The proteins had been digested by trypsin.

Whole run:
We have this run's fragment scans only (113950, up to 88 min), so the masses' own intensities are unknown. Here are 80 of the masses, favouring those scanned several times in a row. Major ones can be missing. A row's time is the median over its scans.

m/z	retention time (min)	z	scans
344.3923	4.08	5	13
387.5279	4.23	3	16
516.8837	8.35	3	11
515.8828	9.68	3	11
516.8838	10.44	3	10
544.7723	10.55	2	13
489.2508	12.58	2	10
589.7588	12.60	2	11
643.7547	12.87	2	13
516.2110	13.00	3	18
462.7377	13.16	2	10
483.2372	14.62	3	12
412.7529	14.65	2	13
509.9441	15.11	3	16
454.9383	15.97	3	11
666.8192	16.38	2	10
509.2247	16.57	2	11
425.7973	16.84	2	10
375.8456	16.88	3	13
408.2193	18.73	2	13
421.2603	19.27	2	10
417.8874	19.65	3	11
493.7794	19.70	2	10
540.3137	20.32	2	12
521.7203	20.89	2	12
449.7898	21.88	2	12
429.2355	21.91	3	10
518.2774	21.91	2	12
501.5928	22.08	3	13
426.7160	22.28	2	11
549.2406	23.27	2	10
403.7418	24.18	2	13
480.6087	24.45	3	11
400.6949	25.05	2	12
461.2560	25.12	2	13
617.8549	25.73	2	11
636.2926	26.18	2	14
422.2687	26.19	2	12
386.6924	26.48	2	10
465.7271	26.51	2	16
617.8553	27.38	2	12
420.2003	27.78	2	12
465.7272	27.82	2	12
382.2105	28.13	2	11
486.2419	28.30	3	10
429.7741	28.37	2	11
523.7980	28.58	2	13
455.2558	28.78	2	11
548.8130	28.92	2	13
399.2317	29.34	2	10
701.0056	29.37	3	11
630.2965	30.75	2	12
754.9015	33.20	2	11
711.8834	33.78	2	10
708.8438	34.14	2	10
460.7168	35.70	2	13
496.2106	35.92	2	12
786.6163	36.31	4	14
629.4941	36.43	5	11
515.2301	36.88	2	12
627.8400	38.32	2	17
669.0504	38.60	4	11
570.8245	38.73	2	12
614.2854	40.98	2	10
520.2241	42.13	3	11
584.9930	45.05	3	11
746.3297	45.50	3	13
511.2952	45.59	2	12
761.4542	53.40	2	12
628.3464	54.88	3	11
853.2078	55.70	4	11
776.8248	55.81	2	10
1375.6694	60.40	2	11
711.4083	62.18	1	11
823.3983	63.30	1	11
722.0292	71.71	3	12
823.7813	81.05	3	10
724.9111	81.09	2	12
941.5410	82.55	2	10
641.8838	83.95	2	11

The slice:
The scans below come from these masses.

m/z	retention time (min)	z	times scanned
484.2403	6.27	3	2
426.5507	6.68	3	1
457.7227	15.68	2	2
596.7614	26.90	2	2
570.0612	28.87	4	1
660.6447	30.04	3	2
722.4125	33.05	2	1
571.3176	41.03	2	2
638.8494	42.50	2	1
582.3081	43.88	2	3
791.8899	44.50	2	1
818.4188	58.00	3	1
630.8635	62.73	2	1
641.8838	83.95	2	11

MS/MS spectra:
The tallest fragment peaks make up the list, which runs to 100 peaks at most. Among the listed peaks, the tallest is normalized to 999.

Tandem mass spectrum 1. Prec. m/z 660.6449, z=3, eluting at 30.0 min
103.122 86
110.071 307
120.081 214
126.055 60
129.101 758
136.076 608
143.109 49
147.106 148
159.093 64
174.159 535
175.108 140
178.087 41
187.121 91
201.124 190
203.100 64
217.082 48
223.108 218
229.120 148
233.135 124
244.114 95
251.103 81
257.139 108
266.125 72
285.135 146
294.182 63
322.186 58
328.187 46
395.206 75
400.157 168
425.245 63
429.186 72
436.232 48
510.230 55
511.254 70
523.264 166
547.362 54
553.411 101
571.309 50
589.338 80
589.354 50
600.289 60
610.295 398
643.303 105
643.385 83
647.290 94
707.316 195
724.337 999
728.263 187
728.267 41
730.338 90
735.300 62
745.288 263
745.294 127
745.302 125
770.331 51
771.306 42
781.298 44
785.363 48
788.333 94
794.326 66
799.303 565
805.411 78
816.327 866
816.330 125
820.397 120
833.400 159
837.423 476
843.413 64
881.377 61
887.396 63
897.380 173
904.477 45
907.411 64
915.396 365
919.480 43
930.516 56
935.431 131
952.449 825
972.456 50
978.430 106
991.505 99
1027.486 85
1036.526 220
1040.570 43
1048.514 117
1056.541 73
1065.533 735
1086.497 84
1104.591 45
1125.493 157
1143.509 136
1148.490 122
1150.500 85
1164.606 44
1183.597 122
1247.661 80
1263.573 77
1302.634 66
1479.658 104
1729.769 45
Match: QHYSDNAVLDINSSNFR
P(correct): 0.99
Lower-ranked matches: -
Peak assignments: H immonium = 110.07; F immonium = 120.08; Y immonium = 136.08; internal LD-CO = 201.12; internal YS-CO = 223.11; internal LD = 229.12; internal YS = 251.10; b2 = 266.13; y2 = 322.19; internal VLD = 328.19; b7-NH3++ = 400.16; b3 = 429.19; y3 = 436.23; y4 = 523.26; y5 = 610.30; y6-NH3 = 707.32; y6 = 724.34; b6-NH3 = 728.26; b6 = 745.29; a7 = 788.33; b7-NH3 = 799.30; b7 = 816.33; y7-NH3 = 820.40; y7 = 837.42; a8 = 887.40; b8-H2O = 897.38; b8 = 915.40; y8-NH3 = 935.43; y8 = 952.45; y9-NH3 = 1048.51; y9 = 1065.53; b10-H2O = 1125.49; b10 = 1143.51; y10 = 1164.61

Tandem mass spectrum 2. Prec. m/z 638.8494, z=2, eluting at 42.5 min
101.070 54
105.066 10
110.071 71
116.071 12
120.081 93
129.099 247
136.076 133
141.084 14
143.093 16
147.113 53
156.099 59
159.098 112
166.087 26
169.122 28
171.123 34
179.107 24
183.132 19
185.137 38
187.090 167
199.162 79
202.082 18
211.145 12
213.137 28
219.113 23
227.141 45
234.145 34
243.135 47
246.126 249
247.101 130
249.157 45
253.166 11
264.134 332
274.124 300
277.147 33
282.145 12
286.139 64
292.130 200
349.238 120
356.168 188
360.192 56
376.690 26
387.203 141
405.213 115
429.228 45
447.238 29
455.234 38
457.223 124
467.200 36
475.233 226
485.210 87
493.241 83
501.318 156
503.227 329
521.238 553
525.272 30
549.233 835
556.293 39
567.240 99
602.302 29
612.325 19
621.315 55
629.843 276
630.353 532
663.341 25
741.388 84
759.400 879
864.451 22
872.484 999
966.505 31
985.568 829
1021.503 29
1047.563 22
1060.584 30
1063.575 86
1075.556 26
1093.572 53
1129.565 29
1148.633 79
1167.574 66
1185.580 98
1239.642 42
Match: QYIIEELNVR
P(correct): 0.99
Lower-ranked matches: -
Peak assignments: a1 = 101.07; Y immonium = 136.08; internal IE = 243.14; a2 = 264.13; b2 = 292.13; b3-H2O = 387.20; b3 = 405.21; y4 = 501.32; p-H2O++ = 629.84; y5 = 630.35; y6-H2O = 741.39; y6 = 759.40; y7 = 872.48; y8 = 985.57; y9 = 1148.63

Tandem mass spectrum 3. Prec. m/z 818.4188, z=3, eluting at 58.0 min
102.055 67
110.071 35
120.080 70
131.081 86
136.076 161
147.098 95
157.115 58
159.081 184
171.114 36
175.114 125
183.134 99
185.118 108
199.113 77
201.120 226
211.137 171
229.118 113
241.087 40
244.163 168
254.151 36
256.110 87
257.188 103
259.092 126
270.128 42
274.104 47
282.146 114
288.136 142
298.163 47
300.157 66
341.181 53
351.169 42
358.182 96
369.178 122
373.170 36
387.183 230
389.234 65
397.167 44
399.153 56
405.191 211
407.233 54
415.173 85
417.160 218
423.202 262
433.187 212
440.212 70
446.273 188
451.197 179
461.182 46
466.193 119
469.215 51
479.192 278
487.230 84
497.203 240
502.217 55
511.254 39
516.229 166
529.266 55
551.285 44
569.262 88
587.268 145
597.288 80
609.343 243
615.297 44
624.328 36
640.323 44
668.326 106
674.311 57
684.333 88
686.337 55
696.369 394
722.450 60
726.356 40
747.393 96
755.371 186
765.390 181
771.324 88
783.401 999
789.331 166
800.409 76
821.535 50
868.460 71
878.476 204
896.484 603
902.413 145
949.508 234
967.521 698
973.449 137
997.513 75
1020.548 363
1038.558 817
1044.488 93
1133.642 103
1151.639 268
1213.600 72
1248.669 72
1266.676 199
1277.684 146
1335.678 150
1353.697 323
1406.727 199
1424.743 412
Match: SPLPTILVDNTSSEEIANYYPK selected as M+2
P(correct): 0.65
Lower-ranked matches: anything else 0.35
Peak assignments: E immonium = 102.06; Y immonium = 136.08; y2 = 244.16; y3 = 407.23; y5 = 684.33; b7 = 722.45; y6 = 755.37; y7 = 868.46; y8 = 997.51; b11-H2O = 1133.64; b11 = 1151.64; y10 = 1213.60

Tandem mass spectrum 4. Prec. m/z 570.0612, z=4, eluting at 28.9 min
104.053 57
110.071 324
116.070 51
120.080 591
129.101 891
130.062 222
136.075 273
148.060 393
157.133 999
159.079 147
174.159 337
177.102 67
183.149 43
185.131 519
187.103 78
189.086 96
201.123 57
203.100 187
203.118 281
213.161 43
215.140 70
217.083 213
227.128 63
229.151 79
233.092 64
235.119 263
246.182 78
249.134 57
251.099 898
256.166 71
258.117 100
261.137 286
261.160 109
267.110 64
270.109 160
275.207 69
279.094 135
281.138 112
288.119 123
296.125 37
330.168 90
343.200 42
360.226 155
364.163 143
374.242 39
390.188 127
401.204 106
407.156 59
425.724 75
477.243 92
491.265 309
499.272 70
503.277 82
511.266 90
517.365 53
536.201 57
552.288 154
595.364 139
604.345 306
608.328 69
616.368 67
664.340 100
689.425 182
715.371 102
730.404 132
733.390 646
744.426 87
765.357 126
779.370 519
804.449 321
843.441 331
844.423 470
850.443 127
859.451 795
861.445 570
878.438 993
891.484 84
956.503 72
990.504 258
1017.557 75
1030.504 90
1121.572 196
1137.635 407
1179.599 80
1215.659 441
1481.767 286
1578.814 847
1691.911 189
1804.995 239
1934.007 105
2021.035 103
Match: ALASEILPHEPTNVDAETLKK selected as M+1
P(correct): 0.99
Lower-ranked matches: -
Peak assignments: H immonium = 110.07; y1-H2O = 129.10; a2 = 157.13; b2 = 185.13; b3 = 256.17; internal ASE-H2O = 270.11; y2 = 275.21; internal ASE = 288.12; internal SEI = 330.17; b4 = 343.20; internal PHE = 364.16; internal LASE = 401.20; internal LPHE = 477.24; y11++ = 608.33; y12-NH3++ = 664.34; y6 = 689.43; y7 = 804.45; y9 = 1017.56; y11 = 1215.66; y13 = 1481.77; y14 = 1578.81; y15 = 1691.91; y16 = 1805.00; y17 = 1934.01; y18 = 2021.04

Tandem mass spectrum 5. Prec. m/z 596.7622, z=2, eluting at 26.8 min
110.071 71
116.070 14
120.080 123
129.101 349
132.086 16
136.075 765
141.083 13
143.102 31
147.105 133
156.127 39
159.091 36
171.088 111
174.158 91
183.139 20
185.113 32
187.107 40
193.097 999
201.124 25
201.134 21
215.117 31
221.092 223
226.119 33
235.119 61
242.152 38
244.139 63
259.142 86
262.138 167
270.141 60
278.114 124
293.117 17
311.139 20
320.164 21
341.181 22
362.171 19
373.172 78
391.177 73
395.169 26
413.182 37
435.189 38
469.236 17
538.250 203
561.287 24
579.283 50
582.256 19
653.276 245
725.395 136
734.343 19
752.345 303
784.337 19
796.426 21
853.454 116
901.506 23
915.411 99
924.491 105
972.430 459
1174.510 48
Match: GYGYVDFEDK
P(correct): 0.99
Lower-ranked matches: -
Peak assignments: F immonium = 120.08; y1-H2O = 129.10; Y immonium = 136.08; a2 = 193.10; b2 = 221.09; y2 = 262.14; b3 = 278.11; internal VDF = 362.17; y3-H2O = 373.17; internal GYVD = 435.19; y4 = 538.25; y5 = 653.28; y6 = 752.35; b7-H2O = 784.34; y7 = 915.41; y8 = 972.43

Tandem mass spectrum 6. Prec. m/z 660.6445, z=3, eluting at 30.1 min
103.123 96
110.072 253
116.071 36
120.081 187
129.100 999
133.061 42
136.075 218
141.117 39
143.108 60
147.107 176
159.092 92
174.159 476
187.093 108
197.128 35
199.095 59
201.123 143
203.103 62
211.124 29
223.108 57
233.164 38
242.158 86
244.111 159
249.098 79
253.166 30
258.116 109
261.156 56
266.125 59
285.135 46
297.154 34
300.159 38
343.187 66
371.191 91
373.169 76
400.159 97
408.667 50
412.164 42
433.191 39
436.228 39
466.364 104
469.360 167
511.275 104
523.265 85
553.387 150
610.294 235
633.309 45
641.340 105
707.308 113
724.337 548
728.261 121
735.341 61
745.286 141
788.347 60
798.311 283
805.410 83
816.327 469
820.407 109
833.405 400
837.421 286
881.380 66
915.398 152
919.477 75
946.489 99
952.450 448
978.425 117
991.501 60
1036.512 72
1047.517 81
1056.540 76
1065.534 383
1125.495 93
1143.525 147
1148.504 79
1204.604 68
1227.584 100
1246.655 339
Same precursor as scan 1 and at about the same time. Shared peaks include scan 1's b8, y3, y4, y5, y6, y7, y8 and y9.
Match: QHYSDNAVLDINSSNFR
P(correct): 0.99
Lower-ranked matches: -
Peak assignments: H immonium = 110.07; F immonium = 120.08; Y immonium = 136.08; b2-NH3 = 249.10; b2 = 266.13; b7-NH3++ = 400.16; b7++ = 408.67; b3-NH3 = 412.16; y3 = 436.23; y4 = 523.27; y5 = 610.29; y6-NH3 = 707.31; y6 = 724.34; b6-NH3 = 728.26; b6 = 745.29; b7-H2O = 798.31; b7 = 816.33; y7 = 837.42; b8 = 915.40; y8 = 952.45; y9-H2O = 1047.52; y9 = 1065.53; b10-H2O = 1125.50

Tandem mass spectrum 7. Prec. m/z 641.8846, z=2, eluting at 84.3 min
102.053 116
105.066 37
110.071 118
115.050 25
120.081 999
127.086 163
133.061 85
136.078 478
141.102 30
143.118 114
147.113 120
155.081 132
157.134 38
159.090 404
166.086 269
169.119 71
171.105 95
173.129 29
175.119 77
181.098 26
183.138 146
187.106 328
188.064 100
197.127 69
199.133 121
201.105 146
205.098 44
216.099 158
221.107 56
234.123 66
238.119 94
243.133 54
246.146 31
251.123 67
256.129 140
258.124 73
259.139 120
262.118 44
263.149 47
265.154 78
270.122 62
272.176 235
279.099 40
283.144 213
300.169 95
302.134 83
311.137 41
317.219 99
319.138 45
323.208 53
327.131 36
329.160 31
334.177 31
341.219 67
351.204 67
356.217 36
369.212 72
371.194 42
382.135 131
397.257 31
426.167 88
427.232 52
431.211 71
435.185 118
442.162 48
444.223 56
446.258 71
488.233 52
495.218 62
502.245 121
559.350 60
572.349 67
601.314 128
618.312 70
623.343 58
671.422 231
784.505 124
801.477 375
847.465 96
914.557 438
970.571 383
Match: GPTLIELLEGLK
P(correct): 0.99
Lower-ranked matches: -
Peak assignments: a2 = 127.09; y1 = 147.11; b2 = 155.08; b3-H2O = 238.12; b3 = 256.13; y3 = 317.22; a4 = 341.22; b4-H2O = 351.20; b4 = 369.21; y4 = 446.26; y5 = 559.35; y7 = 801.48; y8 = 914.56

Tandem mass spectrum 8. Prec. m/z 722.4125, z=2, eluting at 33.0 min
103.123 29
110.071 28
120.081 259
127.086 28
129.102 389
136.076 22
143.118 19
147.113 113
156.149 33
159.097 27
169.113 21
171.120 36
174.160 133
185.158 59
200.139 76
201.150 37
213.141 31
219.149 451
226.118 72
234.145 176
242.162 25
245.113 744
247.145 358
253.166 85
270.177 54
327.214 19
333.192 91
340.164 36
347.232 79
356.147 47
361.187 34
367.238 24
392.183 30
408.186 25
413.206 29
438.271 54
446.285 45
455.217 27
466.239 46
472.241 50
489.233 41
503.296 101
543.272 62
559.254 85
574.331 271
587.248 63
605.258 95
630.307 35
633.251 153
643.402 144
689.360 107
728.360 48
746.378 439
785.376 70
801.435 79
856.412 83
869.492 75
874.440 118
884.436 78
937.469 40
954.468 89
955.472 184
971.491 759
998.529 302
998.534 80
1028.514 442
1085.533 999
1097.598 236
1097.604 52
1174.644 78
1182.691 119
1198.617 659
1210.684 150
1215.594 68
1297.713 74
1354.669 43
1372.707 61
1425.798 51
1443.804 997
Match: LRPYIPEEVLSK
P(correct): 0.90
Lower-ranked matches: -
Peak assignments: y1-H2O = 129.10; Y immonium = 136.08; y1 = 147.11; y2 = 234.15; b2-NH3 = 253.17; y3 = 347.23; b5 = 643.40; y7 = 801.44; b7 = 869.49; b8 = 998.53; b9 = 1097.60; y10 = 1174.64; a10 = 1182.69; b10 = 1210.68; b11 = 1297.71

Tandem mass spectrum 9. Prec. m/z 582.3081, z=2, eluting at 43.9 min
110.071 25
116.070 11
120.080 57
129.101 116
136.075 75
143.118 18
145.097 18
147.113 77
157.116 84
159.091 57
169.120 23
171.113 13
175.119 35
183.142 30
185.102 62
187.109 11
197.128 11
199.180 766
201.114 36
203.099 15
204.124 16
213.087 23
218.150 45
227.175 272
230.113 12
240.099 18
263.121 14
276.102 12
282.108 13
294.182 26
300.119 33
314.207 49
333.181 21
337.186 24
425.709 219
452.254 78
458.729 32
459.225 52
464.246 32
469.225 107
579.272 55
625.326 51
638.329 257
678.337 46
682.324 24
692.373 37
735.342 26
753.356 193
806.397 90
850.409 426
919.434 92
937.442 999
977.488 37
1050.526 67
Match: LISPDWGTFK
P(correct): 0.99
Lower-ranked matches: -
Peak assignments: F immonium = 120.08; y1-H2O = 129.10; y1 = 147.11; W immonium = 159.09; a2 = 199.18; internal PD = 213.09; b2 = 227.18; internal SPD-H2O = 282.11; y2 = 294.18; internal SPD = 300.12; b3 = 314.21; y7++ = 425.71; y4 = 452.25; y8++ = 469.23; y5 = 638.33; y6-H2O = 735.34; y6 = 753.36; y7 = 850.41; y8-H2O = 919.43; y8 = 937.44; y9 = 1050.53

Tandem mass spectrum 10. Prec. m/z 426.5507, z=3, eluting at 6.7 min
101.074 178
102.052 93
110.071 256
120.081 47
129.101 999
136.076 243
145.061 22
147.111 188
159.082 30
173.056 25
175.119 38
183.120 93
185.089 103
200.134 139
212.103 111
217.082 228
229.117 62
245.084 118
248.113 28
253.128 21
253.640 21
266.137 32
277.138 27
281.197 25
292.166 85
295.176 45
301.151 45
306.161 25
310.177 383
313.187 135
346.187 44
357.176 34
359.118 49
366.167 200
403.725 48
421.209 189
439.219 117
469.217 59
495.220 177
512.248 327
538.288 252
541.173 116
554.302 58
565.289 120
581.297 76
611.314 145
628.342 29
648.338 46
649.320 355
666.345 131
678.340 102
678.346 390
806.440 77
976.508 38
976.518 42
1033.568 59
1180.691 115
Match: DGKPNVEVEYK
P(correct): 0.99
Lower-ranked matches: -
Peak assignments: y1-H2O = 129.10; Y immonium = 136.08; a2 = 145.06; y1 = 147.11; b2 = 173.06; b5-NH3++ = 248.11; y2-H2O = 292.17; b3 = 301.15; b6++ = 306.16; y2 = 310.18; y3-H2O = 421.21; y3 = 439.22; b5-NH3 = 495.22; b5 = 512.25; y4 = 538.29; b6 = 611.31; y5-H2O = 649.32

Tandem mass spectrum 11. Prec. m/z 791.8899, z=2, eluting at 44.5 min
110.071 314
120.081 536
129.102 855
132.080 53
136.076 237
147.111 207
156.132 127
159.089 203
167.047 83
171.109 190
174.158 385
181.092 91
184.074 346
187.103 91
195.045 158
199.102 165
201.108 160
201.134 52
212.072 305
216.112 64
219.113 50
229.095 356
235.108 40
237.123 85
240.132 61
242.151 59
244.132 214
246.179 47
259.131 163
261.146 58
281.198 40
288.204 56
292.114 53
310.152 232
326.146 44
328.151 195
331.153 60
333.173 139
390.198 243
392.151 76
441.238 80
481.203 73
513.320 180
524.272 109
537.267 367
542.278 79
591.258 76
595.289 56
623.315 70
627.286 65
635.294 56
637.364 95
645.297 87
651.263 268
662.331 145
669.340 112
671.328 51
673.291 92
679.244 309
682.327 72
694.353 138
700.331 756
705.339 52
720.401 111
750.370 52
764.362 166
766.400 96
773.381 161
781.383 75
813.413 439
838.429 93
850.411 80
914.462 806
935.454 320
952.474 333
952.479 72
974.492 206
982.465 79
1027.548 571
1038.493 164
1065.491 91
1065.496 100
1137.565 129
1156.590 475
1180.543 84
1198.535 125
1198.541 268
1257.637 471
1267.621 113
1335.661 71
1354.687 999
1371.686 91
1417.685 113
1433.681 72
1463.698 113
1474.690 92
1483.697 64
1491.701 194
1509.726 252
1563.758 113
Match: NNPTELTIYFGGEK
P(correct): 0.99
Lower-ranked matches: -
Peak assignments: F immonium = 120.08; y1-H2O = 129.10; Y immonium = 136.08; y1 = 147.11; b2 = 229.10; y2-NH3 = 259.13; b3 = 326.15; internal PTE = 328.15; y4 = 390.20; internal PTEL = 441.24; y5 = 537.27; internal PTELT = 542.28; y12-NH3++ = 669.34; y6-H2O = 682.33; y6 = 700.33; y7 = 813.41; y8 = 914.46; y9 = 1027.55; y10 = 1156.59; y11 = 1257.64; y12 = 1354.69

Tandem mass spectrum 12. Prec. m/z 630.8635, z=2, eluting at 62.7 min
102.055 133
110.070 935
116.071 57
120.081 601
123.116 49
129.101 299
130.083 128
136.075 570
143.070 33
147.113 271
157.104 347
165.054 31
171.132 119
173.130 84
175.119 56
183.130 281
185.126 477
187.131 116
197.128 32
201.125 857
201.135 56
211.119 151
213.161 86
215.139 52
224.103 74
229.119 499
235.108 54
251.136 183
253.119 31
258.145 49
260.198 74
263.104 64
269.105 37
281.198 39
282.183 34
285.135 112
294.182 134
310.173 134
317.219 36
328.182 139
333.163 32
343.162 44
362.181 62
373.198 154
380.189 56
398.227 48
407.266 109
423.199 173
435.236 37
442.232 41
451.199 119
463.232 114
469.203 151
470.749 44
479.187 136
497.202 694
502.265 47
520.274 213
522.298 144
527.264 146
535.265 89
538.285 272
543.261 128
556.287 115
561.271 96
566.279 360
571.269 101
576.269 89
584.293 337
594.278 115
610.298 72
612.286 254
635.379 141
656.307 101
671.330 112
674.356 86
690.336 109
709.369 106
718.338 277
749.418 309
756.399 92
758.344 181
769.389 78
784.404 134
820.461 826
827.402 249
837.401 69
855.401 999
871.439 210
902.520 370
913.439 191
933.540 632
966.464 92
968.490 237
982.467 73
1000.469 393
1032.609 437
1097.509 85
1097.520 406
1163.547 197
Match: EVVLANLDFLK
P(correct): 0.99
Lower-ranked matches: -
Peak assignments: a1 = 102.06; F immonium = 120.08; y1-H2O = 129.10; y1 = 147.11; a2 = 201.13; b2 = 229.12; y2 = 260.20; b3-H2O = 310.17; b3 = 328.18; internal NLD = 343.16; y3 = 407.27; y4 = 522.30; y5 = 635.38; y6 = 749.42; y7 = 820.46; y8 = 933.54; y9 = 1032.61

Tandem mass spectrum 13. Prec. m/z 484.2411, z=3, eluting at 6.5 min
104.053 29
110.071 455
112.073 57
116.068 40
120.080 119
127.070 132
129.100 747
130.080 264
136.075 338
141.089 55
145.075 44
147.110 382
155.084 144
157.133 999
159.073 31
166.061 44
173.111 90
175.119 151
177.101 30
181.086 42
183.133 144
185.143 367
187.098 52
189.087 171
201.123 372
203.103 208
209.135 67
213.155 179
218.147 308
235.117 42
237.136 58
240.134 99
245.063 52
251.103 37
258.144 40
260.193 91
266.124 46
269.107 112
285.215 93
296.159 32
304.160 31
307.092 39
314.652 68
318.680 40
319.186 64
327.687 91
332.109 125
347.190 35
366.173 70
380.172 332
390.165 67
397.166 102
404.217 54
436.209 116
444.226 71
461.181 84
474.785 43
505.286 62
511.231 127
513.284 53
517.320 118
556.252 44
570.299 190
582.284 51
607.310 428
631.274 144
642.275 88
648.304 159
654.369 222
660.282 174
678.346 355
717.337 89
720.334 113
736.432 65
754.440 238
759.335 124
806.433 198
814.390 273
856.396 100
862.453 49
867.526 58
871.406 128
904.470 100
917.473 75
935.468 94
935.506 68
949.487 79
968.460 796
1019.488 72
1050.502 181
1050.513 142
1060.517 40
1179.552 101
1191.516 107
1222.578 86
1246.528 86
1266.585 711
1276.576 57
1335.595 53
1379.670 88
Match: ALSEDEKAPYEAK
P(correct): 0.99
Lower-ranked matches: -
Peak assignments: Y immonium = 136.08; y1 = 147.11; a2 = 157.13; y2-NH3 = 201.12; y2 = 218.15; y5++ = 304.16; internal SED = 332.11; y3 = 347.19; internal PYE = 390.17; y5 = 607.31; y6 = 678.35; y7 = 806.43; y8-H2O = 917.47; y8 = 935.47; y9 = 1050.51; y10 = 1179.55; y11 = 1266.59; y12 = 1379.67

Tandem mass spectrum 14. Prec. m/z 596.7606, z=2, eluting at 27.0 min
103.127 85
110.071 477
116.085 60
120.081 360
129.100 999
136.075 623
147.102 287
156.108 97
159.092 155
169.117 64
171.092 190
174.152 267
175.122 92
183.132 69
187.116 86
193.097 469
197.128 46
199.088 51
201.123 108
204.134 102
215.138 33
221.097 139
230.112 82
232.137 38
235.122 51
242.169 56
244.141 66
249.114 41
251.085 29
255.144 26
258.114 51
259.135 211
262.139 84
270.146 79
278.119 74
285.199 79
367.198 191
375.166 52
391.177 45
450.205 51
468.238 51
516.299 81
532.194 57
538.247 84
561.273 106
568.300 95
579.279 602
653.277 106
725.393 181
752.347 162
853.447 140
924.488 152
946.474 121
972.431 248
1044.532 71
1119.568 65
The same precursor as scan 5 and at about the same time. Recurring here: that scan's b3, y2, y4, y5, y6 and y8.
Match: GYGYVDFEDK
P(correct): 0.99
Lower-ranked matches: -
Peak assignments: F immonium = 120.08; y1-H2O = 129.10; Y immonium = 136.08; a2 = 193.10; y2 = 262.14; b3 = 278.12; y3 = 391.18; y4 = 538.25; y5 = 653.28; y6 = 752.35; y8 = 972.43

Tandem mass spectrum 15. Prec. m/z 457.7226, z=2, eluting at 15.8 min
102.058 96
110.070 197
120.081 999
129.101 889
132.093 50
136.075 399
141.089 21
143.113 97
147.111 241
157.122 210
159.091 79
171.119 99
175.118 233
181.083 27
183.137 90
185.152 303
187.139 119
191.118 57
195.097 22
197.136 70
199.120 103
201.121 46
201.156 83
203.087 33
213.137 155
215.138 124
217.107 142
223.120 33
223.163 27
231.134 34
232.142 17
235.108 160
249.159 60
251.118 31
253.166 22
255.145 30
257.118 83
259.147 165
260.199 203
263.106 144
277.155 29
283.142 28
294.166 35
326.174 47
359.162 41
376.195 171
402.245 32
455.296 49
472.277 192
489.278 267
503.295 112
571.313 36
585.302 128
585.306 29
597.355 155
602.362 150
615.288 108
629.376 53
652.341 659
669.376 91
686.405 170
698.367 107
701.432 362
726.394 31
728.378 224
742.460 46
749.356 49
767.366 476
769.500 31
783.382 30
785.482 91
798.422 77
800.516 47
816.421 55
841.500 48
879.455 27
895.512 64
Match: FDYLNSR
P(correct): 0.85
Lower-ranked matches: anything else 0.15
Peak assignments: F immonium = 120.08; Y immonium = 136.08; y1 = 175.12; a2 = 235.11; b2 = 263.11; y3-NH3 = 359.16; y3 = 376.20; y4 = 489.28; y5 = 652.34; y6-H2O = 749.36; y6 = 767.37

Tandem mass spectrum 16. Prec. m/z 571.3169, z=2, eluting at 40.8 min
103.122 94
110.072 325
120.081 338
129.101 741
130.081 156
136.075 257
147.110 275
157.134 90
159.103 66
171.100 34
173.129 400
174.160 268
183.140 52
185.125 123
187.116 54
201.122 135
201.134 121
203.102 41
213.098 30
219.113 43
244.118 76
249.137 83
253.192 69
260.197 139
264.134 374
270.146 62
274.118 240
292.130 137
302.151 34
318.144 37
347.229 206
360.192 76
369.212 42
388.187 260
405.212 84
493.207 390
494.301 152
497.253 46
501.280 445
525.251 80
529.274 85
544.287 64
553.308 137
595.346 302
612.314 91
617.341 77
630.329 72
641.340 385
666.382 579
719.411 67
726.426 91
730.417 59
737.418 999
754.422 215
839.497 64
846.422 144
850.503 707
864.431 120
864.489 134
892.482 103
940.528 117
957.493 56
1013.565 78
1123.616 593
Match: QYLAATFSLK
P(correct): 0.99
Lower-ranked matches: -
Peak assignments: F immonium = 120.08; y1-H2O = 129.10; Y immonium = 136.08; y1 = 147.11; internal SL-CO = 173.13; internal SL = 201.12; y2 = 260.20; a2 = 264.13; b2-H2O = 274.12; b2 = 292.13; y3 = 347.23; y7++ = 369.21; b3-NH3 = 388.19; b3 = 405.21; y4 = 494.30; b5-H2O = 529.27; y5 = 595.35; b6-H2O = 630.33; y6 = 666.38; y7-H2O = 719.41; y7 = 737.42; y8 = 850.50; b8-H2O = 864.43; y9 = 1013.57

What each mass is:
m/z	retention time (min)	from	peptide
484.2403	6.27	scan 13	ALSEDEKAPYEAK
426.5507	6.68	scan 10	DGKPNVEVEYK
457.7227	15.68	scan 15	FDYLNSR
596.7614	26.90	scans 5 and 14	GYGYVDFEDK
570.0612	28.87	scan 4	ALASEILPHEPTNVDAETLKK selected as M+1
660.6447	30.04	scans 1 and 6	QHYSDNAVLDINSSNFR
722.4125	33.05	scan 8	LRPYIPEEVLSK
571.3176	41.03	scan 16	QYLAATFSLK
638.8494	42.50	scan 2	QYIIEELNVR
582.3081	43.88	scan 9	LISPDWGTFK
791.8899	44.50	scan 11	NNPTELTIYFGGEK
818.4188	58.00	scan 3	SPLPTILVDNTSSEEIANYYPK selected as M+2 (uncertain)
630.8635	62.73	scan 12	EVVLANLDFLK
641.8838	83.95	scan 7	GPTLIELLEGLK